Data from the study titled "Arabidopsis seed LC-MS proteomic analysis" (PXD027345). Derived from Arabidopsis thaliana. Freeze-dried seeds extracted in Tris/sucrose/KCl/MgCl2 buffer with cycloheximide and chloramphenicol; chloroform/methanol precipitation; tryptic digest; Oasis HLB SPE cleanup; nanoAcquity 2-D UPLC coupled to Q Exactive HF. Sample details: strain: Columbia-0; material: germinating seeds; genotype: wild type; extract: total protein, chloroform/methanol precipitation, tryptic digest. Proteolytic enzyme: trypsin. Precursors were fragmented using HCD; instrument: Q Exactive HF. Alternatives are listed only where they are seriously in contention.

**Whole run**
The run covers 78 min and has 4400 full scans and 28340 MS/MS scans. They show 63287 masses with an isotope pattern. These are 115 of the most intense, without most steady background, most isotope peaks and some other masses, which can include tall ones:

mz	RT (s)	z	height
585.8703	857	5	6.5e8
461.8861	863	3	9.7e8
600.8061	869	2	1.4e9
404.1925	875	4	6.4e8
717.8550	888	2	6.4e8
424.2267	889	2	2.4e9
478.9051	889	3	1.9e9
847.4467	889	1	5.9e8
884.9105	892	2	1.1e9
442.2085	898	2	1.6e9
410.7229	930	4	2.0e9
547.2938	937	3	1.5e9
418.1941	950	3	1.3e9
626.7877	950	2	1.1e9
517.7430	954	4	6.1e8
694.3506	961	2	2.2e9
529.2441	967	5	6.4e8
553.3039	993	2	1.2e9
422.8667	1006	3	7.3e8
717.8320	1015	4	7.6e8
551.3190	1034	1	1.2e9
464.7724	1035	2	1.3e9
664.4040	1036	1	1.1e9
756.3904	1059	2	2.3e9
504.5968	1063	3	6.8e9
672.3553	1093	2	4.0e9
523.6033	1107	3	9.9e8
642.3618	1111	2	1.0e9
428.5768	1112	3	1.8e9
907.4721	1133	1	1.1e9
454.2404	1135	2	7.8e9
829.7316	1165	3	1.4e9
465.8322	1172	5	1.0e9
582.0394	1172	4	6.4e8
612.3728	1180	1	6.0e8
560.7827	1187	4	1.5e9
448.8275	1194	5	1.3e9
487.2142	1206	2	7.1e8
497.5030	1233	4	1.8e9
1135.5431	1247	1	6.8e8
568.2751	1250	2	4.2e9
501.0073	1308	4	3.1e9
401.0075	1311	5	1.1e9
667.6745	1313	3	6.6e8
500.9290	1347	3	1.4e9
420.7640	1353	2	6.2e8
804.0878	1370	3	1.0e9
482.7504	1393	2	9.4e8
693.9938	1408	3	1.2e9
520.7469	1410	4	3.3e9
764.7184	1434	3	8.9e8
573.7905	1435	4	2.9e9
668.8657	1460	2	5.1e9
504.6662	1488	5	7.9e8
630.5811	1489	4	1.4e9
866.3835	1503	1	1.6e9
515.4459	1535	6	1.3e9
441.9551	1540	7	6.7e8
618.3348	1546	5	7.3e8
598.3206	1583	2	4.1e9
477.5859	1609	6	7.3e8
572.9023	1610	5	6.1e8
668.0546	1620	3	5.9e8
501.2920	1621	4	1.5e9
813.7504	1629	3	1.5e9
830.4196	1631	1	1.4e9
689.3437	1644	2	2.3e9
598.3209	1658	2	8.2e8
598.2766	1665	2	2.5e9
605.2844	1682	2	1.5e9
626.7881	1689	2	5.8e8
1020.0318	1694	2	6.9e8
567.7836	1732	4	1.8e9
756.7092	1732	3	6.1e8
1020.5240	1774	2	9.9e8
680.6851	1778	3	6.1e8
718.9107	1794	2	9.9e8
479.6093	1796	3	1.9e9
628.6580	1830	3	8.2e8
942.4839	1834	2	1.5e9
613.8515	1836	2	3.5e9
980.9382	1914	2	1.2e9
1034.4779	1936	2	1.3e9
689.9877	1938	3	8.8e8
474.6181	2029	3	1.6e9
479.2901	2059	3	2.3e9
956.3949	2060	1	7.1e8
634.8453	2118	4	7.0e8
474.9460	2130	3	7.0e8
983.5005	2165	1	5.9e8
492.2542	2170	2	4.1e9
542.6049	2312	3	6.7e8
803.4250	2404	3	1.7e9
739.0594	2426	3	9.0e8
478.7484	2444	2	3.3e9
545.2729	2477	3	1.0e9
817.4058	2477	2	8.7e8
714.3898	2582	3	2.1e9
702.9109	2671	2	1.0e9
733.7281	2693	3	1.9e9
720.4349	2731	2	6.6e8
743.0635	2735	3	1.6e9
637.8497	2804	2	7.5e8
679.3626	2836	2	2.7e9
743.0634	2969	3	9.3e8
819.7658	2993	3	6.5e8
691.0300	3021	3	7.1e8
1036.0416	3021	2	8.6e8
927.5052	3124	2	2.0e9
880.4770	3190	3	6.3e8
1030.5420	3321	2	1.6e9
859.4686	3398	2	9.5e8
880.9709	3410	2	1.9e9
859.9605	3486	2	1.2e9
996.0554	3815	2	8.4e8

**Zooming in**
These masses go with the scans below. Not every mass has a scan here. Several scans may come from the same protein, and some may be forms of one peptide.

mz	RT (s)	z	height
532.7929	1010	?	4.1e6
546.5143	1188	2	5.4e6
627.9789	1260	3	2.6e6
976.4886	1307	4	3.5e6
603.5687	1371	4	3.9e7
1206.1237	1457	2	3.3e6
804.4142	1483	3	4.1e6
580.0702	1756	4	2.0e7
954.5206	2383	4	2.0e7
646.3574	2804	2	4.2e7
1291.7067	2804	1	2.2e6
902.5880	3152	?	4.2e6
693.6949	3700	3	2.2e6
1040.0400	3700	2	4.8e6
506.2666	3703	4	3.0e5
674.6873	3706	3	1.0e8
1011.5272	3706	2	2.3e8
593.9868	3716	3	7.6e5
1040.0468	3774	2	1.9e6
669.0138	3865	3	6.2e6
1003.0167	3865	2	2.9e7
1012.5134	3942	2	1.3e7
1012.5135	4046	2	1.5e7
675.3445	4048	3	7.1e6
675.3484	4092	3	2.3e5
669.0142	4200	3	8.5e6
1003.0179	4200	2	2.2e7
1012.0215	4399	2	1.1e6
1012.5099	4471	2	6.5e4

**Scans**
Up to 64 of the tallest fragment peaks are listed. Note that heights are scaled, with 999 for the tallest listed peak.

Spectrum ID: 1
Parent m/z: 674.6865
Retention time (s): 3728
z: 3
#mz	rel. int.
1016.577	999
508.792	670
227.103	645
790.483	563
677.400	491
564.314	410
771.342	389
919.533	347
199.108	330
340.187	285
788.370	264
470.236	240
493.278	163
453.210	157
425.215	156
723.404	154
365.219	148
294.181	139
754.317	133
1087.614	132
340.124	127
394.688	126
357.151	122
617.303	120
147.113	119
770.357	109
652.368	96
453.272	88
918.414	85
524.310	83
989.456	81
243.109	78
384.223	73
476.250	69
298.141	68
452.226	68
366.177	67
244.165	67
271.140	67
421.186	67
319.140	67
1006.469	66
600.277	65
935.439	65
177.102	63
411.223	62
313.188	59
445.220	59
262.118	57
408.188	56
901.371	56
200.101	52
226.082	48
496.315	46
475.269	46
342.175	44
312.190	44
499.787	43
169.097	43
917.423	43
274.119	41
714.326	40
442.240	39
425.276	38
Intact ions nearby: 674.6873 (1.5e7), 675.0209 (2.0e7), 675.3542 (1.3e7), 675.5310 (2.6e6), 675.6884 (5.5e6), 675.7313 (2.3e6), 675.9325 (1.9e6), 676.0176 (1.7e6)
Proposed sequence: QNNIFNGFAPEILAQAFK
Confidence: 0.99
Peak assignments: 1016.58 = y9+; 508.79 = y9++; 227.10 = int(PE); 790.48 = y7+; 677.40 = y6+; 564.31 = y5+; 771.34 = b7-NH3+; 919.53 = y8+; 199.11 = int(PE-CO); 340.19 = int(PEI); 788.37 = b7+; 470.24 = b4+; 493.28 = y4+; 453.21 = b4-NH3+; 365.22 = y3+; 294.18 = y2+; 1087.61 = y10+; 340.12 = b3-NH3+; 357.15 = b3+; 617.30 = b5+; 147.11 = y1+; 770.36 = b7-H2O+; 652.37 = int(PEILAQ); 453.27 = int(PEIL); 918.41 = b8-NH3+; 524.31 = int(PEILA); 989.46 = b9-NH3+; 243.11 = b2+; 384.22 = int(LAQA); 476.25 = y4-NH3+; 298.14 = int(APE); 452.23 = b4-H2O+; 271.14 = int(AQA); 319.14 = int(FNG); 1006.47 = b9+; 600.28 = b5-NH3+; 935.44 = b8+; 411.22 = int(APEI); 313.19 = int(LAQ); 262.12 = int(FN); 200.10 = int(AQ); 226.08 = b2-NH3+; 475.27 = y4-H2O+; 342.18 = int(NNI); 499.79 = y9-H2O++; 169.10 = int(AP); 917.42 = b8-H2O+; 714.33 = b6-NH3+; 442.24 = a4+

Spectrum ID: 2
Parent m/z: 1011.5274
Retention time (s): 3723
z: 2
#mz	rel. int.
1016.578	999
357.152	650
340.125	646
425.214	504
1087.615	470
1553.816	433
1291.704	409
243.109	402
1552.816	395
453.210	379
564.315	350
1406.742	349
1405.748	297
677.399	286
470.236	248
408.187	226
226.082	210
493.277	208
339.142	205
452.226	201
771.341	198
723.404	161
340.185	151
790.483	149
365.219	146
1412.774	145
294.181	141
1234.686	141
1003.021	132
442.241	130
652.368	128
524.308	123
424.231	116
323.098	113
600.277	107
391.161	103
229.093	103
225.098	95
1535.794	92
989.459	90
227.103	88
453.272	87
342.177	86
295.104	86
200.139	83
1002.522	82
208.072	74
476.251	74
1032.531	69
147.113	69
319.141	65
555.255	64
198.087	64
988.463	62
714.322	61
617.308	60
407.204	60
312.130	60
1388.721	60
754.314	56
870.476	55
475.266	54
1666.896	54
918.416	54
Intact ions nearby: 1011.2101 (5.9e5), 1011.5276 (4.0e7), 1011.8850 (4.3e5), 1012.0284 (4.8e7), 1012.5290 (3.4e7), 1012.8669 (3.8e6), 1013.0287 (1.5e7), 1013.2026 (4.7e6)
The same neutral mass as scan 1, at another charge and at about the same time. The peaks in common include scan 1's y2+, y3+, y4+, y5+, y6+, y7+, y9+ and y10+.
Proposed sequence: QNNIFNGFAPEILAQAFK
Confidence: 0.99
Peak assignments: 1016.58 = y9+; 357.15 = b3+; 340.13 = b3-NH3+; 1087.62 = y10+; 1553.82 = y14+ M+1; 1291.70 = y12+; 243.11 = b2+; 1552.82 = y14+; 453.21 = b4-NH3+; 564.32 = y5+; 1406.74 = y13+ M+1; 1405.75 = y13+; 677.40 = y6+; 470.24 = b4+; 226.08 = b2-NH3+; 493.28 = y4+; 339.14 = b3-H2O+; 452.23 = b4-H2O+; 771.34 = b7-NH3+; 340.19 = int(PEI); 790.48 = y7+; 365.22 = y3+; 294.18 = y2+; 1234.69 = y11+; 1003.02 = p-NH3++; 442.24 = a4+; 652.37 = int(PEILAQ); 524.31 = int(PEILA); 600.28 = b5-NH3+; 229.09 = int(NN); 225.10 = b2-H2O+; 1535.79 = y14-NH3+; 227.10 = int(PE); 453.27 = int(PEIL); 342.18 = int(NNI); 1002.52 = p-H2O++; 476.25 = y4-NH3+; 147.11 = y1+; 319.14 = int(FNG); 988.46 = b9-H2O+; 714.32 = b6-NH3+; 617.31 = b5+; 1388.72 = y13-NH3+; 475.27 = y4-H2O+; 918.42 = b8-NH3+

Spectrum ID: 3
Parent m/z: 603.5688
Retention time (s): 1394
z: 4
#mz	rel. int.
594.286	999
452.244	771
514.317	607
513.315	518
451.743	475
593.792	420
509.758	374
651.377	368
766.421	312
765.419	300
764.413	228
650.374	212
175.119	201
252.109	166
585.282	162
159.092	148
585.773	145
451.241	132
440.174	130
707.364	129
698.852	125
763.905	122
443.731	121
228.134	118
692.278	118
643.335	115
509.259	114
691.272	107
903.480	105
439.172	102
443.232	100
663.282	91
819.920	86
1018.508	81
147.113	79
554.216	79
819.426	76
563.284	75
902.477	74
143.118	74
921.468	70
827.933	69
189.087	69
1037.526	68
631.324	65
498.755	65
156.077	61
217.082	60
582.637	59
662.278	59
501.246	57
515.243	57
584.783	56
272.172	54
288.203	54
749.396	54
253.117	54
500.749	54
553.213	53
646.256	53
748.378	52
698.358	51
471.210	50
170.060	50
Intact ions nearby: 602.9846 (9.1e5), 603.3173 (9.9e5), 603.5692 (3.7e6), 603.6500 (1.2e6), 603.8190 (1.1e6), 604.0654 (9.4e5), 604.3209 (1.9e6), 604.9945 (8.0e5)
Proposed sequence: INVETAQQLQNQQDNRGNIVK with an M+1 precursor
Confidence: 0.70
Peak assignments: 764.41 = y13++ M+1; 707.36 = y12++; 698.85 = y12-NH3++; 763.91 = y13++; 228.13 = b2+; 643.34 = y11++; 147.11 = y1+; 819.43 = y14-NH3++; 827.93 = y14++; 698.36 = y12-H2O++

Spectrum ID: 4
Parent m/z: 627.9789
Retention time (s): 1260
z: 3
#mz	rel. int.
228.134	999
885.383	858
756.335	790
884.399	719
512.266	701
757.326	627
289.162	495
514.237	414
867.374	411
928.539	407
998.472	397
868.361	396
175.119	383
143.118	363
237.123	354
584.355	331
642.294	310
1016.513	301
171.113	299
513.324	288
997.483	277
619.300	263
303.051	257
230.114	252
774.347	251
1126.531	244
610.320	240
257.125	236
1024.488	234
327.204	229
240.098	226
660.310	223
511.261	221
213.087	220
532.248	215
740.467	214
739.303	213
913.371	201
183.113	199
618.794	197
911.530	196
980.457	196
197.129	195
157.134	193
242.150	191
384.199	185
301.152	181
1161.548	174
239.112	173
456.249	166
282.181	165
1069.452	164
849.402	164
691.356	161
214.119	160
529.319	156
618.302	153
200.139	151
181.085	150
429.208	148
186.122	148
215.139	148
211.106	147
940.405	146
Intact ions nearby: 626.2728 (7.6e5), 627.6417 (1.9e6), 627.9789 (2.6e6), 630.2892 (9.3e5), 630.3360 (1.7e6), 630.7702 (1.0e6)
Proposed sequence: INVETAQQLQN(-nh3)QQDNR
Confidence: 0.60
Could also be: INVETAQQLQ(-nh3)NQQDNR - 0.15
These differ only in where the modification sits.
Peak assignments, taking the likeliest candidate: 228.13 = b2+; 885.38 = y7+; 757.33 = y6+; 289.16 = y2+; 514.24 = y4-H2O+; 867.37 = y7-H2O+; 998.47 = y8+; 868.36 = y7-NH3+; 175.12 = y1+; 642.29 = y5-H2O+; 619.30 = y10-H2O++ M+1; 1126.53 = y9+; 610.32 = b6-H2O+; 257.13 = int(QQ); 327.20 = b3+; 660.31 = y5+; 532.25 = y4+; 739.30 = y6-H2O+; 618.79 = y10-H2O++; 980.46 = y8-H2O+; 242.15 = int(QL); 301.15 = int(TAQ); 456.25 = b4+; 214.12 = int(NV); 200.14 = a2+; 429.21 = int(TAQQ); 186.12 = int(NV-CO); 211.11 = b2-NH3+

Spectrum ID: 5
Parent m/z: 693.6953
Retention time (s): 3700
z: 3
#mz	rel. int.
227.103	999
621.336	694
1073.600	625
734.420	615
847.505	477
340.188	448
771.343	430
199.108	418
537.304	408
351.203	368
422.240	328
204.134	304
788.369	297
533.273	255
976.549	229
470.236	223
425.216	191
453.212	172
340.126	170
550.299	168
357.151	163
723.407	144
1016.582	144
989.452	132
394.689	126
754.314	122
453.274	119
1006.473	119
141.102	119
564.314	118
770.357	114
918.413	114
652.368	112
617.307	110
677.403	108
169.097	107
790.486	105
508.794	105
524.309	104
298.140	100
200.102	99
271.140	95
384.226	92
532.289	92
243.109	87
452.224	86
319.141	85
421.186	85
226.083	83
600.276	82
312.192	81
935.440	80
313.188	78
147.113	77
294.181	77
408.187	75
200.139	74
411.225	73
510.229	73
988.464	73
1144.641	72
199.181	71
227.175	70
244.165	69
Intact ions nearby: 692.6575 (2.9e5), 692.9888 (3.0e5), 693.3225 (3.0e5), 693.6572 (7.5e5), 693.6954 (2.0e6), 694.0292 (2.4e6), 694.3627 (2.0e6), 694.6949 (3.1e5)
Proposed sequence: unidentified

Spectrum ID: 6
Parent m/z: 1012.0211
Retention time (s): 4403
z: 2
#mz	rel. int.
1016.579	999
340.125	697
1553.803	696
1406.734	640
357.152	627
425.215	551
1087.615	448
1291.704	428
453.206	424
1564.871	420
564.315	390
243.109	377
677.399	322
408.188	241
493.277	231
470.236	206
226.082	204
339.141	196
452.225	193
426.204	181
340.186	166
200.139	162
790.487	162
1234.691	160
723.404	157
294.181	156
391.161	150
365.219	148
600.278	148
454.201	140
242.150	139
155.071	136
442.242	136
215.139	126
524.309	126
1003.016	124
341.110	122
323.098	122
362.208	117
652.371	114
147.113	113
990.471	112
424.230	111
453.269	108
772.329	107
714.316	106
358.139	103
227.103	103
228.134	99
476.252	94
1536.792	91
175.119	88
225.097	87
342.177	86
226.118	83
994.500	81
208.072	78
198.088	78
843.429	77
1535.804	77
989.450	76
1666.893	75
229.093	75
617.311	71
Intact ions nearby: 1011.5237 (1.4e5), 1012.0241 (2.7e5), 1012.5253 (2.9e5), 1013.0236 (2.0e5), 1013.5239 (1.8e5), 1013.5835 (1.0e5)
Against scan 2, this peptide measures about 0.99 Da heavier. Recurring here: that scan's y4+, y5+, y6+, y7+, y9+, y10+, y11+ and y12+. Moved by the same mass: scan 2's y13+ to 1406.73, y14+ to 1553.80.
Proposed sequence: QNNIFN(deam)GFAPEILAQAFK
Confidence: 0.99
Peak assignments: 1016.58 = y9+; 340.13 = b3-NH3+; 1553.80 = y14+; 1406.73 = y13+; 357.15 = b3+; 1087.62 = y10+; 1291.70 = y12+; 453.21 = b4-NH3+; 564.32 = y5+; 243.11 = b2+; 677.40 = y6+; 493.28 = y4+; 470.24 = b4+; 226.08 = b2-NH3+; 339.14 = b3-H2O+; 452.23 = b4-H2O+; 340.19 = int(PEI); 200.14 = int(NI-CO); 790.49 = y7+; 1234.69 = y11+; 294.18 = y2+; 391.16 = int(N(deam)GFA); 365.22 = y3+; 600.28 = b5-NH3+; 442.24 = a4+; 524.31 = int(PEILA); 1003.02 = p-H2O++; 652.37 = int(PEILAQ); 147.11 = y1+; 453.27 = int(PEIL); 772.33 = b7-NH3+; 714.32 = b6-H2O+; 227.10 = int(PE); 228.13 = int(NI); 476.25 = y4-NH3+; 225.10 = b2-H2O+; 342.18 = int(NNI); 1535.80 = y14-H2O+; 989.45 = b9-H2O+; 1666.89 = y15+; 229.09 = int(NN); 617.31 = b5+

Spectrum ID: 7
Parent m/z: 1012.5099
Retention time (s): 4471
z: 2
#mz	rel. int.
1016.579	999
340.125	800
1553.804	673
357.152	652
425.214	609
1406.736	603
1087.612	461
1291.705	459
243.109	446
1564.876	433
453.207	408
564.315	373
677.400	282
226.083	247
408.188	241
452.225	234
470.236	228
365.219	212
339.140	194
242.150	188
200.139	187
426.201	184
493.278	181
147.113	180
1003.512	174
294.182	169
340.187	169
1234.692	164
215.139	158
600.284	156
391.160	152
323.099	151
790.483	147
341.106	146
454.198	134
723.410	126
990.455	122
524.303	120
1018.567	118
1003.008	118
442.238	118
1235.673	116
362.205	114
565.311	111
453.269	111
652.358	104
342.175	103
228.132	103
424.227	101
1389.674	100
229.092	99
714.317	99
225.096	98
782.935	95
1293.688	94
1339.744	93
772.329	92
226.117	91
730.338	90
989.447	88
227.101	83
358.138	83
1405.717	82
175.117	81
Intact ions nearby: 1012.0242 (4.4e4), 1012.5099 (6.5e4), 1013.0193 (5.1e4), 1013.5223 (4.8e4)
Proposed sequence: QNNIFN(deam)GFAPEILAQAFK with an M+1 precursor
Confidence: 0.90
Peak assignments: 1016.58 = y9+; 340.13 = b3-NH3+; 1553.80 = y14+; 357.15 = b3+; 1406.74 = y13+; 1087.61 = y10+; 1291.71 = y12+; 243.11 = b2+; 453.21 = b4-NH3+; 564.32 = y5+; 677.40 = y6+; 226.08 = b2-NH3+; 452.23 = b4-H2O+; 470.24 = b4+; 365.22 = y3+; 339.14 = b3-H2O+; 493.28 = y4+; 147.11 = y1+; 1003.51 = p-NH3++; 294.18 = y2+; 340.19 = int(PEI); 1234.69 = y11+; 600.28 = b5-NH3+; 391.16 = int(N(deam)GFA); 790.48 = y7+; 990.46 = b9-H2O+ M+1; 1003.01 = p-H2O++; 453.27 = int(PEIL); 342.18 = int(NNI); 229.09 = int(NN); 714.32 = b6-H2O+; 225.10 = b2-H2O+; 772.33 = b7-NH3+; 989.45 = b9-H2O+; 227.10 = int(PE)

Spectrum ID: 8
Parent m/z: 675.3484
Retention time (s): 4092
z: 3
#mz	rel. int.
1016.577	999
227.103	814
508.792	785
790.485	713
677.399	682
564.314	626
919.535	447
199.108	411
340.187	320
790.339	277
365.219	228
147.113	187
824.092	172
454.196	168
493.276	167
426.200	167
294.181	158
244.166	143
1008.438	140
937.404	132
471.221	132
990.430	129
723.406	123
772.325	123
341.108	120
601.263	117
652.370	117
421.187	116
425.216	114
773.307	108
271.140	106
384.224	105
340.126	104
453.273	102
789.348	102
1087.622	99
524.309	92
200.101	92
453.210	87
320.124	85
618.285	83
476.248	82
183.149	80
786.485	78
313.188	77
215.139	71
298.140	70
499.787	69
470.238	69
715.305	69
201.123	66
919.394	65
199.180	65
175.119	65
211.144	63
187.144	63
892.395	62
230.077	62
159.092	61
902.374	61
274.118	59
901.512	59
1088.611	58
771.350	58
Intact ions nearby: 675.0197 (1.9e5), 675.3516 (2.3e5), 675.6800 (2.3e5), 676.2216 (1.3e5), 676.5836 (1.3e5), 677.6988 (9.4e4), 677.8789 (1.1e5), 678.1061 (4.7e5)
Compared with scan 6, the neutral mass is about 1.00 Da heavier. Recurring here: that scan's y2+, y3+, y4+, y5+, y6+, y7+, y9+ and y10+. Shifted by that mass: that scan's b4+ to 471.22.
Proposed sequence: QN(deam)NIFN(deam)GFAPEILAQAFK
Confidence: 0.50
Could also be: QNN(deam)IFN(deam)GFAPEILAQAFK - 0.45
These differ only in where the modification sits.
Peak assignments, taking the likeliest candidate: 1016.58 = y9+; 227.10 = int(PE); 508.79 = y9++; 790.49 = y7+; 677.40 = y6+; 564.31 = y5+; 919.54 = y8+; 199.11 = int(PE-CO); 340.19 = int(PEI); 790.34 = b7+; 365.22 = y3+; 147.11 = y1+; 454.20 = b4-NH3+; 493.28 = y4+; 294.18 = y2+; 1008.44 = b9+; 937.40 = b8+; 471.22 = b4+; 990.43 = b9-H2O+; 772.33 = b7-H2O+; 341.11 = b3-NH3+; 601.26 = b5-NH3+; 652.37 = int(PEILAQ); 773.31 = b7-NH3+; 271.14 = int(AQA); 384.22 = int(LAQA); 340.13 = b3-H2O+; 453.27 = int(PEIL); 1087.62 = y10+; 524.31 = int(PEILA); 200.10 = int(AQ); 453.21 = b4-H2O+; 320.12 = int(FN(deam)G); 618.29 = b5+; 476.25 = y4-NH3+; 313.19 = int(LAQ); 298.14 = int(APE); 499.79 = y9-H2O++; 715.31 = b6-H2O+; 919.39 = b8-H2O+; 230.08 = int(N(deam)N); 901.51 = y8-H2O+

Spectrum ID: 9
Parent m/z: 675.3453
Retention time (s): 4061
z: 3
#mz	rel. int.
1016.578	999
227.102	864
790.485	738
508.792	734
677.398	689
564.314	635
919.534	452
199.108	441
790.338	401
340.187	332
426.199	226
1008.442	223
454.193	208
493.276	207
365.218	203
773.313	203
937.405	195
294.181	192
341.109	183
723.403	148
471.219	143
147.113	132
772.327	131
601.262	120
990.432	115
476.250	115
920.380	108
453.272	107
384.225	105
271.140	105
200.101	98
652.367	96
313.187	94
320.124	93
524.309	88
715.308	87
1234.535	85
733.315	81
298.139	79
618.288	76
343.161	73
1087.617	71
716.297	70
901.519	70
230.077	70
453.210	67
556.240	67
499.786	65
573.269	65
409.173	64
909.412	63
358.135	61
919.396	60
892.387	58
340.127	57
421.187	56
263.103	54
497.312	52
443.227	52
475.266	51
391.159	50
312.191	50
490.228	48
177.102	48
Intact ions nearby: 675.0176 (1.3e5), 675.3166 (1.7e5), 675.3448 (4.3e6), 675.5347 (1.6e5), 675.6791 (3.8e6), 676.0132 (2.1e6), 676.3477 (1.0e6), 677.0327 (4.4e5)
Relative to scan 6, the neutral mass is about 0.99 Da heavier. The peaks in common include that scan's y2+, y3+, y4+, y5+, y6+, y7+, y9+ and y10+. Moved by the same mass: scan 6's b3+ to 358.14, b4+ to 471.22, b5+ to 618.29.
Proposed sequence: QN(deam)NIFN(deam)GFAPEILAQAFK
Confidence: 0.50
Could also be: QNN(deam)IFN(deam)GFAPEILAQAFK - 0.45
These differ only in where the modification sits.
Peak assignments, taking the likeliest candidate: 1016.58 = y9+; 227.10 = int(PE); 790.49 = y7+; 508.79 = y9++; 677.40 = y6+; 564.31 = y5+; 199.11 = int(PE-CO); 790.34 = b7+; 340.19 = int(PEI); 1008.44 = b9+; 454.19 = b4-NH3+; 493.28 = y4+; 365.22 = y3+; 773.31 = b7-NH3+; 937.41 = b8+; 294.18 = y2+; 341.11 = b3-NH3+; 471.22 = b4+; 147.11 = y1+; 772.33 = b7-H2O+; 601.26 = b5-NH3+; 990.43 = b9-H2O+; 476.25 = y4-NH3+; 920.38 = b8-NH3+; 453.27 = int(PEIL); 384.23 = int(LAQA); 271.14 = int(AQA); 200.10 = int(AQ); 652.37 = int(PEILAQ); 313.19 = int(LAQ); 320.12 = int(FN(deam)G); 524.31 = int(PEILA); 715.31 = b6-H2O+; 1234.54 = b11+; 733.32 = b6+; 298.14 = int(APE); 618.29 = b5+; 343.16 = int(N(deam)NI); 1087.62 = y10+; 901.52 = y8-H2O+; 230.08 = int(N(deam)N); 453.21 = b4-H2O+; 499.79 = y9-H2O++; 909.41 = a8+; 358.14 = b3+; 919.40 = b8-H2O+; 340.13 = b3-H2O+; 263.10 = int(FN(deam)); 443.23 = a4+; 475.27 = y4-H2O+; 391.16 = int(N(deam)GFA); 490.23 = int(N(deam)NIF)

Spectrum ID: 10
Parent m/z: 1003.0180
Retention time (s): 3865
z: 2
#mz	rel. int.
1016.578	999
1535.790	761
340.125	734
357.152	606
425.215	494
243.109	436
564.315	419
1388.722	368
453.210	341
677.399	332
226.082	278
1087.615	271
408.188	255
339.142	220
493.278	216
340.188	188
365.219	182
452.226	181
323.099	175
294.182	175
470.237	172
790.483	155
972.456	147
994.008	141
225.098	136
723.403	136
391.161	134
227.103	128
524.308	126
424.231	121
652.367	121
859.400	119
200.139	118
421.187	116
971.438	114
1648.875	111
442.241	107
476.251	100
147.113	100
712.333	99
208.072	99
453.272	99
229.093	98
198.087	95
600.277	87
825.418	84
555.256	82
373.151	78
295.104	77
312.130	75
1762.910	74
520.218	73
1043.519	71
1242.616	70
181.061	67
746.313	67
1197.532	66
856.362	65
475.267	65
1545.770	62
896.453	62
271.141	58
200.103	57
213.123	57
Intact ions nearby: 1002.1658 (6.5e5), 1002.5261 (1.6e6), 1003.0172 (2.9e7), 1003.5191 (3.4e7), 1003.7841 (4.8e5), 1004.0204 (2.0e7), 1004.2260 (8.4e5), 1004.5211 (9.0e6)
Relative to scan 1, this peptide measures about 17.02 Da lighter. Shared peaks include that scan's y2+, y3+, y4+, y5+, y6+, y7+, y9+ and y10+. Shifted by that mass: that scan's b3+ to 340.13, b4+ to 453.21, b5+ to 600.28.
Proposed sequence: (pyro)-QNNIFNGFAPEILAQAFK
Confidence: 0.99
Peak assignments: 1016.58 = y9+; 1535.79 = y14-NH3+; 340.13 = b3+; 425.22 = a4+; 564.32 = y5+; 1388.72 = y13-NH3+; 453.21 = b4+; 677.40 = y6+; 226.08 = b2+; 1087.62 = y10+; 493.28 = y4+; 340.19 = int(PEI); 365.22 = y3+; 323.10 = b3-NH3+; 294.18 = y2+; 790.48 = y7+; 994.01 = p-H2O++; 227.10 = int(PE); 524.31 = int(PEILA); 652.37 = int(PEILAQ); 971.44 = b9-H2O+; 1648.88 = y15-NH3+; 476.25 = y4-NH3+; 147.11 = y1+; 208.07 = b2-H2O+; 453.27 = int(PEIL); 229.09 = int(NN); 198.09 = a2+; 600.28 = b5+; 312.13 = a3+; 1762.91 = y16-NH3+; 1197.53 = b11-H2O+; 475.27 = y4-H2O+; 271.14 = int(AQA); 200.10 = int(AQ)

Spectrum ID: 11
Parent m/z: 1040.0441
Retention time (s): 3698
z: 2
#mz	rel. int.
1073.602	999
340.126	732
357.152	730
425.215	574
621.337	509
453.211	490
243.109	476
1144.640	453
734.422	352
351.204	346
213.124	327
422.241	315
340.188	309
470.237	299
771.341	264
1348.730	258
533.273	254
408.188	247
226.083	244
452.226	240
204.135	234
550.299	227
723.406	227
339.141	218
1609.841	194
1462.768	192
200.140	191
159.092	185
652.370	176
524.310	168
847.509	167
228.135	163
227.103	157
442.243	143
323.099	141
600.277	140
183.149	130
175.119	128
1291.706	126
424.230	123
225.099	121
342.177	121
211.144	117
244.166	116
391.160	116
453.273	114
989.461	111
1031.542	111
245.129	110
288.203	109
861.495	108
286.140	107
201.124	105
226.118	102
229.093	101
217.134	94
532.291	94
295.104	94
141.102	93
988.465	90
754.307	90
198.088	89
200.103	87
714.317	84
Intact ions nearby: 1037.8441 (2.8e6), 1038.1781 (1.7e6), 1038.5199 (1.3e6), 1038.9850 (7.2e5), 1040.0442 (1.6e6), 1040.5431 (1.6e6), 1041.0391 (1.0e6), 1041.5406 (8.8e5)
Proposed sequence: no confident match

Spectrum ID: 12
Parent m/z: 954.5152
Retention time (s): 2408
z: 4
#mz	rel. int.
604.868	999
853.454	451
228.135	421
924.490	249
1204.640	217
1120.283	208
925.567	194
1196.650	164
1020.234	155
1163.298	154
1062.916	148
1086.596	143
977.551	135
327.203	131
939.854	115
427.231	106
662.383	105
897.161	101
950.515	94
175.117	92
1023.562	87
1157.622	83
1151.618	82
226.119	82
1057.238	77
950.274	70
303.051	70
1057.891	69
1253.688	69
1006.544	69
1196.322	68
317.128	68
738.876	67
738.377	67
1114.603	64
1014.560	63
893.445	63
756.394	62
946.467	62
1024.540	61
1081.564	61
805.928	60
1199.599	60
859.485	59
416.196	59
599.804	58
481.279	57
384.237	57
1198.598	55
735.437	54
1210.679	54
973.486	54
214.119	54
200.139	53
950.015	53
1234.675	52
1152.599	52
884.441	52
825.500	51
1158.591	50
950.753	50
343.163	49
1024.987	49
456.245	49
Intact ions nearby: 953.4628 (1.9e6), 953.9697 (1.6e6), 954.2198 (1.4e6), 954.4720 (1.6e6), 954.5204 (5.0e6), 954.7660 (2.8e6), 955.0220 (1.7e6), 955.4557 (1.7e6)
Proposed sequence: INVETAQQLQN(deam)QQDNRGNIVKVN(deam)GPFGVIRPPLR
Confidence: 0.20
Could also be: INVETAQQLQNQQDN(deam)RGNIVKVN(deam)GPFGVIRPPLR - 0.20; INVETAQQLQNQQDNRGN(deam)IVKVN(deam)GPFGVIRPPLR - 0.15; INVETAQQLQNQQDNRGNIVKVN(deam)GPFGVIRPPLR with an M+1 precursor - 0.10
Peak assignments, taking the likeliest candidate: 604.87 = y11++; 228.14 = b2+; 1196.65 = y32+++; 327.20 = b3+; 662.38 = y12++; 175.12 = y1+; 950.27 = p-NH3++++; 738.38 = b7-H2O+; 756.39 = b7+; 735.44 = y20+++; 200.14 = a2+; 950.02 = p-H2O++++; 1234.68 = y33+++; 884.44 = b8+; 825.50 = y15++; 343.16 = int(NVE); 456.25 = b4+

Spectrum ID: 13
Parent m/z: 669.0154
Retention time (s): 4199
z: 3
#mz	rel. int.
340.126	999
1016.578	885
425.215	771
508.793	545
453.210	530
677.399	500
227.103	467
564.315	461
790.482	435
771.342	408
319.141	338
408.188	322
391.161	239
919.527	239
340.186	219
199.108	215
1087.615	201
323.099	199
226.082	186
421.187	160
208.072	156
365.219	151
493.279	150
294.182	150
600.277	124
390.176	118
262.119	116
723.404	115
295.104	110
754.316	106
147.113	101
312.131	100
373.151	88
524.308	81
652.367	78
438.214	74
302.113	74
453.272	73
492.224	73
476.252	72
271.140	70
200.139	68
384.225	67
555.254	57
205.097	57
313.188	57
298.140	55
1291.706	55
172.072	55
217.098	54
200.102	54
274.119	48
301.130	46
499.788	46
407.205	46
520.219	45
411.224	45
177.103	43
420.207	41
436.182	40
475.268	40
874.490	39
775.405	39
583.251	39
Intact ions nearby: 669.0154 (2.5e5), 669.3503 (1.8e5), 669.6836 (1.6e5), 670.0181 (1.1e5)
Same neutral mass as scan 10, in a different charge state, but 6 min later. Recurring here: scan 10's y2+, y3+, y4+, y5+, y6+, y7+, y9+ and y10+.
Proposed sequence: (pyro)-QNNIFNGFAPEILAQAFK
Confidence: 0.99
Peak assignments: 340.13 = b3+; 1016.58 = y9+; 425.22 = a4+; 508.79 = y9++; 453.21 = b4+; 677.40 = y6+; 227.10 = int(PE); 564.32 = y5+; 790.48 = y7+; 771.34 = b7+; 319.14 = int(FNG); 919.53 = y8+; 340.19 = int(PEI); 199.11 = int(PE-CO); 1087.62 = y10+; 323.10 = b3-NH3+; 226.08 = b2+; 208.07 = b2-H2O+; 365.22 = y3+; 493.28 = y4+; 294.18 = y2+; 600.28 = b5+; 390.18 = int(NGFA); 262.12 = int(FN); 754.32 = b7-NH3+; 147.11 = y1+; 312.13 = a3+; 524.31 = int(PEILA); 652.37 = int(PEILAQ); 453.27 = int(PEIL); 476.25 = y4-NH3+; 271.14 = int(AQA); 384.23 = int(LAQA); 205.10 = int(GF); 313.19 = int(LAQ); 298.14 = int(APE); 1291.71 = y12+; 172.07 = int(NG); 200.10 = int(AQ); 499.79 = y9-H2O++; 411.22 = int(APEI); 177.10 = int(GF-CO); 436.18 = b4-NH3+; 475.27 = y4-H2O+; 583.25 = b5-NH3+

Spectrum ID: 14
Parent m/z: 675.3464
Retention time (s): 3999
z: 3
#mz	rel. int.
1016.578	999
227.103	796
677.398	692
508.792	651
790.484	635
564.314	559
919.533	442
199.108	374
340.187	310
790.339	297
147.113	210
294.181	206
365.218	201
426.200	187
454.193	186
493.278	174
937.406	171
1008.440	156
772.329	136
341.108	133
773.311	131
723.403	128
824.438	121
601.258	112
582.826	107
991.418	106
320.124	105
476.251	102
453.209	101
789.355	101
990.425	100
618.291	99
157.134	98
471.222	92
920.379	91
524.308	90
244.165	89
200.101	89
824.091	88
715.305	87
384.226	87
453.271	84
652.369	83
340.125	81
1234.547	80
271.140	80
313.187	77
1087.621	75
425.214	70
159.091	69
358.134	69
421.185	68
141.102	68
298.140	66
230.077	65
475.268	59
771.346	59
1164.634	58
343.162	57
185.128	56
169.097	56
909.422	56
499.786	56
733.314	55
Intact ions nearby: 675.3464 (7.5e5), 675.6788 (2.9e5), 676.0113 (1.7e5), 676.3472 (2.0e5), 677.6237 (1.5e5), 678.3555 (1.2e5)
Relative to scan 6, the neutral mass is about 0.99 Da heavier. Shared peaks include that scan's y2+, y3+, y4+, y5+, y6+, y7+, y9+ and y10+. Moved by the same mass: scan 6's b3+ to 358.13, b4+ to 471.22, b5+ to 618.29.
Proposed sequence: QN(deam)NIFN(deam)GFAPEILAQAFK
Confidence: 0.50
Could also be: QNN(deam)IFN(deam)GFAPEILAQAFK - 0.45
These differ only in where the modification sits.
Peak assignments, taking the likeliest candidate: 1016.58 = y9+; 227.10 = int(PE); 677.40 = y6+; 508.79 = y9++; 790.48 = y7+; 564.31 = y5+; 919.53 = y8+; 199.11 = int(PE-CO); 340.19 = int(PEI); 790.34 = b7+; 147.11 = y1+; 294.18 = y2+; 365.22 = y3+; 454.19 = b4-NH3+; 493.28 = y4+; 937.41 = b8+; 1008.44 = b9+; 772.33 = b7-H2O+; 341.11 = b3-NH3+; 773.31 = b7-NH3+; 601.26 = b5-NH3+; 991.42 = b9-NH3+; 320.12 = int(FN(deam)G); 476.25 = y4-NH3+; 453.21 = b4-H2O+; 990.43 = b9-H2O+; 618.29 = b5+; 157.13 = int(LA-CO); 471.22 = b4+; 920.38 = b8-NH3+; 524.31 = int(PEILA); 200.10 = int(AQ); 715.31 = b6-H2O+; 384.23 = int(LAQA); 453.27 = int(PEIL); 652.37 = int(PEILAQ); 340.13 = b3-H2O+; 1234.55 = b11+; 271.14 = int(AQA); 313.19 = int(LAQ); 1087.62 = y10+; 358.13 = b3+; 141.10 = int(AP-CO); 298.14 = int(APE); 230.08 = int(N(deam)N); 475.27 = y4-H2O+; 343.16 = int(N(deam)NI); 185.13 = int(LA); 169.10 = int(AP); 499.79 = y9-H2O++; 733.31 = b6+

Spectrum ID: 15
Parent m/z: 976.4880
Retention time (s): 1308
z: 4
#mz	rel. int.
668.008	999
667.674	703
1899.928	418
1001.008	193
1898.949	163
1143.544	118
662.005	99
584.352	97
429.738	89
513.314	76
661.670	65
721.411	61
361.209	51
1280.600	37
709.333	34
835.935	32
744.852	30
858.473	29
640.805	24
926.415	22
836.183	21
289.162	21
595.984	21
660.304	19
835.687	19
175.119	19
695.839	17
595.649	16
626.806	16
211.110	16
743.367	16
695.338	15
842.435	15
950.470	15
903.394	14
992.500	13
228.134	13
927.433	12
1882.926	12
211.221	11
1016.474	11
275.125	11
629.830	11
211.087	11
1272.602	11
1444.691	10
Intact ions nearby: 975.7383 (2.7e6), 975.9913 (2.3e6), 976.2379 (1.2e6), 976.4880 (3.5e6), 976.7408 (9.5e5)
Proposed sequence: QNNIFNGFAPEILAQAFKINVETAQQLQN(deam)QQDNR
Confidence: 0.45
Could also be: QNNIFNGFAPEILAQAFKINVETAQQLQ(deam)NQQDNR - 0.10
These differ only in where the modification sits.
Peak assignments, taking the likeliest candidate: 1899.93 = y16+; 289.16 = y2+; 660.30 = y5+; 175.12 = y1+; 950.47 = y16++; 903.39 = y7+; 1882.93 = y16-NH3+; 1016.47 = y8+; 1272.60 = y10+; 1444.69 = y12+

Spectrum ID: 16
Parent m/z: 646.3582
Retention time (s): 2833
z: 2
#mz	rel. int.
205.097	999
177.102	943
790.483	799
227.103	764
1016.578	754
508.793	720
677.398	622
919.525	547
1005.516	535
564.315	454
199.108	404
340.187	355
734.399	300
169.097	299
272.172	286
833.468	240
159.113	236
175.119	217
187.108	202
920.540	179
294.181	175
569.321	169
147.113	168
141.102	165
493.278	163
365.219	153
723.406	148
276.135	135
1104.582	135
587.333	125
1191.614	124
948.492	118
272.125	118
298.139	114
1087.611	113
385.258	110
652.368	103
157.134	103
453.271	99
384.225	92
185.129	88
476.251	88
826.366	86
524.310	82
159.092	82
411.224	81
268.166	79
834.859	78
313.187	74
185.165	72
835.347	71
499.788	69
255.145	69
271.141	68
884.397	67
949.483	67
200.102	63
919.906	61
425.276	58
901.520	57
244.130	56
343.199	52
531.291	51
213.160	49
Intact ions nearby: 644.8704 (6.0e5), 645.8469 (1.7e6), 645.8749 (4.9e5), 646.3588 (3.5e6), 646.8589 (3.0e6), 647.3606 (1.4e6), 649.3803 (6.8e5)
Compared with scan 1, this peptide measures about 730.34 Da lighter. The peaks in common include that scan's y4+, y5+, y6+, y7+, y8+, y9+, y9++ and y10+. Shifted by that mass: that scan's b8+ to 205.10 (b2+ here), b9+ to 276.14 (b3+ here).
Proposed sequence: GFAPEILAQAFK
Confidence: 0.99
Peak assignments: 205.10 = b2+; 177.10 = a2+; 790.48 = y7+; 227.10 = int(PE); 1016.58 = y9+; 508.79 = y9++; 677.40 = y6+; 919.53 = y8+; 564.32 = y5+; 199.11 = int(PE-CO); 340.19 = int(PEI); 169.10 = int(AP); 294.18 = y2+; 147.11 = y1+; 141.10 = int(AP-CO); 493.28 = y4+; 365.22 = y3+; 276.14 = b3+; 298.14 = int(APE); 1087.61 = y10+; 652.37 = int(PEILAQ); 157.13 = int(LA-CO); 453.27 = int(PEIL); 384.23 = int(LAQA); 185.13 = int(LA); 476.25 = y4-NH3+; 524.31 = int(PEILA); 411.22 = int(APEI); 313.19 = int(LAQ); 499.79 = y9-H2O++; 271.14 = int(AQA); 200.10 = int(AQ); 901.52 = y8-H2O+

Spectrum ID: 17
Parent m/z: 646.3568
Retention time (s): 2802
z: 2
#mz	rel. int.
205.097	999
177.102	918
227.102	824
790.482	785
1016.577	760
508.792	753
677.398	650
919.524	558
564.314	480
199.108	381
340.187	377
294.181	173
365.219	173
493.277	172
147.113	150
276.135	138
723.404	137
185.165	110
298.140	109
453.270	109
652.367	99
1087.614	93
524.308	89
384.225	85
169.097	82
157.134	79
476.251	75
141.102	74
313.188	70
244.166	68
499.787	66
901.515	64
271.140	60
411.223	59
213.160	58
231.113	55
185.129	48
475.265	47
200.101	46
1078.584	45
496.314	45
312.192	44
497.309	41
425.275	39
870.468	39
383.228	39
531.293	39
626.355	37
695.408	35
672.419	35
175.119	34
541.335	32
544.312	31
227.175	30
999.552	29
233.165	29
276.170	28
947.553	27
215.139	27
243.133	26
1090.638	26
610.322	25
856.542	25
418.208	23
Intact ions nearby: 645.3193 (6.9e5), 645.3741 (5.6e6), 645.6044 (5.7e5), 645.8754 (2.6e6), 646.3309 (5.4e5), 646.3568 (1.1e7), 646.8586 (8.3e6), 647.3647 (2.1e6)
The same precursor as scan 16. Recurring here: that scan's y4+, y5+, y6+, y7+, y8+, y9+, y9++ and y10+.
Proposed sequence: GFAPEILAQAFK
Confidence: 0.99
Peak assignments: 205.10 = b2+; 177.10 = a2+; 227.10 = int(PE); 790.48 = y7+; 1016.58 = y9+; 508.79 = y9++; 677.40 = y6+; 919.52 = y8+; 564.31 = y5+; 199.11 = int(PE-CO); 340.19 = int(PEI); 294.18 = y2+; 365.22 = y3+; 493.28 = y4+; 147.11 = y1+; 276.14 = b3+; 298.14 = int(APE); 453.27 = int(PEIL); 652.37 = int(PEILAQ); 1087.61 = y10+; 524.31 = int(PEILA); 384.23 = int(LAQA); 169.10 = int(AP); 157.13 = int(LA-CO); 476.25 = y4-NH3+; 141.10 = int(AP-CO); 313.19 = int(LAQ); 499.79 = y9-H2O++; 901.52 = y8-H2O+; 271.14 = int(AQA); 411.22 = int(APEI); 185.13 = int(LA); 475.27 = y4-H2O+; 200.10 = int(AQ); 544.31 = y10++; 227.18 = int(IL); 999.55 = y9-NH3+; 276.17 = y2-H2O+; 215.14 = int(EI-CO); 243.13 = int(EI); 418.21 = int(AQAF)

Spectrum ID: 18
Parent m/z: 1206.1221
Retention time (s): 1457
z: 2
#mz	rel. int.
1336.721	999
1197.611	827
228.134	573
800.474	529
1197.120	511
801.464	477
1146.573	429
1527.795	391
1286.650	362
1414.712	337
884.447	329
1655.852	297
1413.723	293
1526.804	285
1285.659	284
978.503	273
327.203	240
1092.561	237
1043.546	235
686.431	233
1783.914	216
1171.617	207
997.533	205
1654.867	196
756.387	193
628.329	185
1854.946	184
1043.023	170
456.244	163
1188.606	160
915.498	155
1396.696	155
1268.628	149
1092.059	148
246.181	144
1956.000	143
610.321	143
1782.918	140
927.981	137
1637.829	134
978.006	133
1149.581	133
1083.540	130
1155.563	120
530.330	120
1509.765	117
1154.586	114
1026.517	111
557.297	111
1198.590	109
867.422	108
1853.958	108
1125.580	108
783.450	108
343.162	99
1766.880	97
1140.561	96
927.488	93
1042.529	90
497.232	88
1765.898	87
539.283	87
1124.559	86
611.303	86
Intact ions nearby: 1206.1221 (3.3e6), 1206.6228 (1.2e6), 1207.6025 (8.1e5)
Proposed sequence: INVETAQQLQN(deam)QQDNRGNIVK
Confidence: 0.80
Could also be: INVETAQQLQ(deam)NQQDNRGNIVK - 0.15; INVETAQQLQNQQDNRGNIVK with an M+1 precursor - 0.05
Peak assignments, taking the likeliest candidate: 1197.61 = p-NH3++; 228.13 = b2+; 800.47 = y7+; 1197.12 = p-H2O++; 1527.80 = y13+; 1286.65 = y11+; 1414.71 = y12+; 884.45 = b8+; 1655.85 = y14+; 978.50 = y17++; 327.20 = b3+; 1092.56 = y19++; 1043.55 = y9+; 686.43 = y6+; 1783.91 = y15+; 1171.62 = y10+; 997.53 = b9+; 756.39 = b7+; 628.33 = b6+; 1854.95 = y16+; 1043.02 = y18++; 456.24 = b4+; 915.50 = y8+; 1396.70 = y12-H2O+; 1268.63 = y11-H2O+; 246.18 = y2+; 1956.00 = y17+; 610.32 = b6-H2O+; 927.98 = y16++; 1637.83 = y14-H2O+; 1149.58 = y20++; 1083.54 = b19++; 530.33 = y5+; 1509.77 = y13-H2O+; 1154.59 = y10-NH3+; 1026.52 = y9-NH3+; 557.30 = b5+; 867.42 = b8-NH3+; 1125.58 = b10+; 783.45 = y7-NH3+; 343.16 = int(NVE); 1766.88 = y15-NH3+; 1140.56 = y20-H2O++; 1765.90 = y15-H2O+; 539.28 = b5-H2O+; 1124.56 = b20-NH3++; 611.30 = b6-NH3+

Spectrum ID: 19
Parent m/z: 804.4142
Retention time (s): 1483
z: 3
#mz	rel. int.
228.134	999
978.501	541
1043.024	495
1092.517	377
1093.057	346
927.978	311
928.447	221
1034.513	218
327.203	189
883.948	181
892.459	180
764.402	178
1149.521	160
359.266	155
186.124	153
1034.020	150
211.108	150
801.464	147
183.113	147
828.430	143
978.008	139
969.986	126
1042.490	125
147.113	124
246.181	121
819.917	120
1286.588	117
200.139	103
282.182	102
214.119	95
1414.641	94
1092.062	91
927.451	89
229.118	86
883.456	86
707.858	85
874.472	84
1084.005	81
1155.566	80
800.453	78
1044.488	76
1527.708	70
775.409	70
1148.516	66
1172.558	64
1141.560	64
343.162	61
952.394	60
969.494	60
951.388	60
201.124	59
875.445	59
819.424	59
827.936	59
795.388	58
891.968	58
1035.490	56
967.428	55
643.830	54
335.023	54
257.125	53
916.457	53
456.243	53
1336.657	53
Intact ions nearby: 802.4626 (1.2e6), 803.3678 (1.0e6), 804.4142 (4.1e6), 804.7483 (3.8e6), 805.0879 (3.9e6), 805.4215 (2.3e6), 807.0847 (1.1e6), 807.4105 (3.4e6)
Proposed sequence: INVETAQQLQNQQDNRGN(deam)IVK
Confidence: 0.70
Could also be: INVETAQQLQNQQDN(deam)RGNIVK - 0.25
These differ only in where the modification sits.
Peak assignments, taking the likeliest candidate: 228.13 = b2+; 978.50 = y17++; 1043.02 = y18++; 927.98 = y16++; 1034.51 = y18-NH3++; 327.20 = b3+; 883.95 = y15-NH3++; 892.46 = y15++; 764.40 = y13++; 359.27 = y3+; 186.12 = int(NV-CO); 1034.02 = y18-H2O++; 211.11 = b2-NH3+; 801.46 = y7+; 828.43 = y14++; 969.99 = y17-NH3++; 147.11 = y1+; 246.18 = y2+; 819.92 = y14-NH3++; 200.14 = a2+; 214.12 = int(NV); 229.12 = int(VE); 883.46 = y15-H2O++; 707.86 = y12++; 1155.57 = y10-NH3+; 343.16 = int(NVE); 969.49 = y17-H2O++; 201.12 = int(VE-CO); 819.42 = y14-H2O++; 643.83 = y11++; 257.13 = int(QQ); 456.24 = b4+

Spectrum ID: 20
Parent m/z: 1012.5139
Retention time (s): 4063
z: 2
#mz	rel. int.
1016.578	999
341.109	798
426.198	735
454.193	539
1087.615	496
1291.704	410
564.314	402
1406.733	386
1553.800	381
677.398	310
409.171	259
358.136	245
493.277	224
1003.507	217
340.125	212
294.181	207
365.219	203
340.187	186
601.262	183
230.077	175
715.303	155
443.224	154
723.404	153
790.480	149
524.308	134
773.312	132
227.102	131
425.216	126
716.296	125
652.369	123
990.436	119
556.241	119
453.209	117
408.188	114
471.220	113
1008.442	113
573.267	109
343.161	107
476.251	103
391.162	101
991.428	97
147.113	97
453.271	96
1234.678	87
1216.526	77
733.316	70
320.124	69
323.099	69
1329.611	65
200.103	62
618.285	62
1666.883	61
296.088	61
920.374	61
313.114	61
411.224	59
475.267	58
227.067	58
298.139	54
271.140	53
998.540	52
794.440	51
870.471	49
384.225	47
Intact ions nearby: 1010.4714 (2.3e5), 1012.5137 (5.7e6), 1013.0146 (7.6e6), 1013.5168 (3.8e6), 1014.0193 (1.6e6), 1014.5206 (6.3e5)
Relative to scan 6, this peptide measures about 0.99 Da heavier. Recurring here: scan 6's y7+, y9+, y10+, y11+, y12+, y13+, y14+ and y15+. Moved by the same mass: that scan's b3+ to 358.14, b4+ to 471.22, b5+ to 618.29.
Proposed sequence: QN(deam)NIFN(deam)GFAPEILAQAFK
Confidence: 0.95
Peak assignments: 1016.58 = y9+; 341.11 = b3-NH3+; 454.19 = b4-NH3+; 1087.62 = y10+; 1291.70 = y12+; 564.31 = y5+; 1406.73 = y13+; 1553.80 = y14+; 677.40 = y6+; 358.14 = b3+; 493.28 = y4+; 1003.51 = p-H2O++; 340.13 = b3-H2O+; 294.18 = y2+; 365.22 = y3+; 340.19 = int(PEI); 601.26 = b5-NH3+; 230.08 = int(N(deam)N); 715.30 = b6-H2O+; 443.22 = a4+; 790.48 = y7+; 524.31 = int(PEILA); 773.31 = b7-NH3+; 227.10 = int(PE); 652.37 = int(PEILAQ); 990.44 = b9-H2O+; 453.21 = b4-H2O+; 471.22 = b4+; 1008.44 = b9+; 343.16 = int(N(deam)NI); 476.25 = y4-NH3+; 391.16 = int(N(deam)GFA); 147.11 = y1+; 453.27 = int(PEIL); 1234.68 = y11+; 1216.53 = b11-H2O+; 733.32 = b6+; 320.12 = int(FN(deam)G); 1329.61 = b12-H2O+; 200.10 = int(AQ); 618.29 = b5+; 1666.88 = y15+; 920.37 = b8-NH3+; 411.22 = int(APEI); 475.27 = y4-H2O+; 227.07 = b2-NH3+; 298.14 = int(APE); 271.14 = int(AQA); 384.23 = int(LAQA)

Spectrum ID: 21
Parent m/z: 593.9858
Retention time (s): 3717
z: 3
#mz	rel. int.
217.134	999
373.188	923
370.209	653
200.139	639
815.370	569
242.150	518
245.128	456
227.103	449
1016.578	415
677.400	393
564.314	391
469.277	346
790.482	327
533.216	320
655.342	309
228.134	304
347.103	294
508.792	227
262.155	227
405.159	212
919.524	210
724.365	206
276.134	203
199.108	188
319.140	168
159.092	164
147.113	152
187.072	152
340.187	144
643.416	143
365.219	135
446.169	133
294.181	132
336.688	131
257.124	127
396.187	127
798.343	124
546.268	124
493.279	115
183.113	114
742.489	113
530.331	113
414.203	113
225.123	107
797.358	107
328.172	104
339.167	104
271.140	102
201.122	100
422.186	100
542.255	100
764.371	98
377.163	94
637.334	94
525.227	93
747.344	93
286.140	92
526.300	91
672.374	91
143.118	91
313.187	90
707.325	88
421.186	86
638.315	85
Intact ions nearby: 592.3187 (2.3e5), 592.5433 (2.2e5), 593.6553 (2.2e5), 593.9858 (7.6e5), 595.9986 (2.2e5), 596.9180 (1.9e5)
Compared with scan 1, this peptide measures about 242.10 Da lighter. The peaks in common include scan 1's y3+, y4+, y5+, y6+, y7+, y8+, y9+ and y9++. Shifted by that mass: that scan's b4+ to 228.13 (b2+ here), b7+ to 546.27 (b5+ here), b9+ to 764.37 (b7+ here).
Proposed sequence: NIFNGFAPEILAQAFK
Confidence: 0.99
Peak assignments: 373.19 = int(GFAP); 200.14 = a2+; 1016.58 = y9+; 677.40 = y6+; 564.31 = y5+; 790.48 = y7+; 228.13 = b2+; 508.79 = y9++; 919.52 = y8+; 276.13 = int(GFA); 319.14 = int(FNG); 147.11 = y1+; 340.19 = int(PEI); 365.22 = y3+; 294.18 = y2+; 546.27 = b5+; 493.28 = y4+; 183.11 = y3++; 271.14 = int(AQA); 764.37 = b7+; 747.34 = b7-NH3+; 313.19 = int(LAQ)

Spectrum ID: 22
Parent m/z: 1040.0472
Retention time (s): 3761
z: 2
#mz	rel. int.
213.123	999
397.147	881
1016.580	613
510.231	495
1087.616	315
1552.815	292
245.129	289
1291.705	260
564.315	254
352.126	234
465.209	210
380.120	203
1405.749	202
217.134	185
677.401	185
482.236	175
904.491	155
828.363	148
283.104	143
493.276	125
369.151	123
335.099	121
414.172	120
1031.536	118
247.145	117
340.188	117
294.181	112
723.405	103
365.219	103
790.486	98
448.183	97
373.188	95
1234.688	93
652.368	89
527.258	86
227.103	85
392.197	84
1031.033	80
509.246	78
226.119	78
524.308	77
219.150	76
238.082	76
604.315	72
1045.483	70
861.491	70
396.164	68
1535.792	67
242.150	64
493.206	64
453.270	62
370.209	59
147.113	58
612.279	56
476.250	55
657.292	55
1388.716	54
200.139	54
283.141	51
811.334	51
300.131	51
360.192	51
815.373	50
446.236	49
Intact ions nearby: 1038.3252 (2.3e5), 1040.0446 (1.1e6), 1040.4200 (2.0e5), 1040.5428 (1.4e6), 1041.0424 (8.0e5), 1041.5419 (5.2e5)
Proposed sequence: (cam)-QNNIFNGFAPEILAQAFK
Confidence: 0.35
Peak assignments: 397.15 = b3-NH3+; 1016.58 = y9+; 510.23 = b4-NH3+; 1087.62 = y10+; 1552.82 = y14+; 1291.71 = y12+; 564.32 = y5+; 1405.75 = y13+; 677.40 = y6+; 828.36 = b7-NH3+; 283.10 = b2-NH3+; 493.28 = y4+; 414.17 = b3+; 1031.54 = p-H2O++ M+1; 340.19 = int(PEI); 294.18 = y2+; 365.22 = y3+; 790.49 = y7+; 373.19 = int(GFAP); 1234.69 = y11+; 652.37 = int(PEILAQ); 527.26 = b4+; 227.10 = int(PE); 1031.03 = p-H2O++; 509.25 = b4-H2O+; 524.31 = int(PEILA); 1045.48 = b9-H2O+; 396.16 = b3-H2O+; 1535.79 = y14-NH3+; 453.27 = int(PEIL); 147.11 = y1+; 476.25 = y4-NH3+; 1388.72 = y13-NH3+; 300.13 = b2+

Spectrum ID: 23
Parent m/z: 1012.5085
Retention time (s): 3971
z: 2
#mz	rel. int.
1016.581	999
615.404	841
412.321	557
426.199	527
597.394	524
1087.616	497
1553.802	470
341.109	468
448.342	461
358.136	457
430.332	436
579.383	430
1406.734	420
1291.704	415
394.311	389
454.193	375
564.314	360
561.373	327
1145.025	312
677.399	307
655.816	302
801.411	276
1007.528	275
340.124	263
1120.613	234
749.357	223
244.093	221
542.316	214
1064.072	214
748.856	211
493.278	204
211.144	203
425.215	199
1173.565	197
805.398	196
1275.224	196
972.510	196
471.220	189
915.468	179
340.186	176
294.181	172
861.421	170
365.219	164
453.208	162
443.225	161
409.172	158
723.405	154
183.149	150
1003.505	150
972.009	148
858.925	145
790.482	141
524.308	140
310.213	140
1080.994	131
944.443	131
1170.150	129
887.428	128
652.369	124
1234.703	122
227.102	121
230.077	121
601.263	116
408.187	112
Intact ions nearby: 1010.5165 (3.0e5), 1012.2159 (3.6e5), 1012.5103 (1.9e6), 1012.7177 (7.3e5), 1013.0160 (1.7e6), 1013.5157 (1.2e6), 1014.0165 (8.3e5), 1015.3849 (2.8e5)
The same precursor as scan 20, but 2 min earlier. The peaks in common include that scan's y5+, y6+, y7+, y9+, y10+, y12+, y13+ and y14+.
Proposed sequence: QN(deam)NIFN(deam)GFAPEILAQAFK
Confidence: 0.80
Could also be: Q(deam)NNIFN(deam)GFAPEILAQAFK - 0.15
These differ only in where the modification sits.
Peak assignments, taking the likeliest candidate: 1016.58 = y9+; 1087.62 = y10+; 1553.80 = y14+; 341.11 = b3-NH3+; 358.14 = b3+; 1406.73 = y13+; 1291.70 = y12+; 454.19 = b4-NH3+; 564.31 = y5+; 677.40 = y6+; 340.12 = b3-H2O+; 244.09 = b2+; 493.28 = y4+; 471.22 = b4+; 340.19 = int(PEI); 294.18 = y2+; 365.22 = y3+; 453.21 = b4-H2O+; 443.23 = a4+; 1003.51 = p-H2O++; 790.48 = y7+; 524.31 = int(PEILA); 652.37 = int(PEILAQ); 601.26 = b5-NH3+

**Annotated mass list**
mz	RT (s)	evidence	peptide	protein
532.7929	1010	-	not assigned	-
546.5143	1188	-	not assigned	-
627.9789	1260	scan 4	INVETAQQLQN(-nh3)QQDNR (uncertain)	CRB, if the peptide is right
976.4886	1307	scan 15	QNNIFNGFAPEILAQAFKINVETAQQLQN(deam)QQDNR (only a guess)	CRB, if the peptide is right
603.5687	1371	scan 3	INVETAQQLQNQQDNRGNIVK with an M+1 precursor (uncertain)	CRB, if the peptide is right
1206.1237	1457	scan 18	INVETAQQLQN(deam)QQDNRGNIVK (modification uncertain)	CRB
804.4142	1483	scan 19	INVETAQQLQNQQDNRGN(deam)IVK (site uncertain)	CRB
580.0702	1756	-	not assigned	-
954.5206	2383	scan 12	INVETAQQLQN(deam)QQDNRGNIVKVN(deam)GPFGVIRPPLR (only a guess)	CRB, if the peptide is right
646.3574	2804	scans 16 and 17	GFAPEILAQAFK	CRB
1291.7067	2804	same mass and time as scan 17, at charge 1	GFAPEILAQAFK	CRB
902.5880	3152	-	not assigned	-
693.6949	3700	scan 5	not assigned	-
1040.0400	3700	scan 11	not assigned	-
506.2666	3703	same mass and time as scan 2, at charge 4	QNNIFNGFAPEILAQAFK	CRB
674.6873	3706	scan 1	QNNIFNGFAPEILAQAFK	CRB
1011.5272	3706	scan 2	QNNIFNGFAPEILAQAFK	CRB
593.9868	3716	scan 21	NIFNGFAPEILAQAFK	CRB
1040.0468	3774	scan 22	(cam)-QNNIFNGFAPEILAQAFK (only a guess)	CRB, if the peptide is right
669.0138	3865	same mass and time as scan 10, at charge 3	(pyro)-QNNIFNGFAPEILAQAFK	CRB
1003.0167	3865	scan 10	(pyro)-QNNIFNGFAPEILAQAFK	CRB
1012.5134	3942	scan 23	QN(deam)NIFN(deam)GFAPEILAQAFK (site uncertain)	CRB
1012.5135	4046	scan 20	QN(deam)NIFN(deam)GFAPEILAQAFK	CRB
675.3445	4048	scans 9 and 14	QN(deam)NIFN(deam)GFAPEILAQAFK (site uncertain)	CRB
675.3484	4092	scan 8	QN(deam)NIFN(deam)GFAPEILAQAFK (site uncertain)	CRB
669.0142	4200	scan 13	(pyro)-QNNIFNGFAPEILAQAFK	CRB
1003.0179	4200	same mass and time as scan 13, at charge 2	(pyro)-QNNIFNGFAPEILAQAFK	CRB
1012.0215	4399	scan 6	QNNIFN(deam)GFAPEILAQAFK	CRB
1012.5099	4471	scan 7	QNNIFN(deam)GFAPEILAQAFK with an M+1 precursor	CRB

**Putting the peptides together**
- Scans 1, 2, 6, 7, 8, 9, 10, 13, 14, 16, 17, 18, 19, 20, 21 and 23: 4 peptides of 12S seed storage protein CRB (CRB, P15456). These scans cover residues 205-243 of its 455 residues. Scans 3, 4, 12, 15 and 22 may belong here too.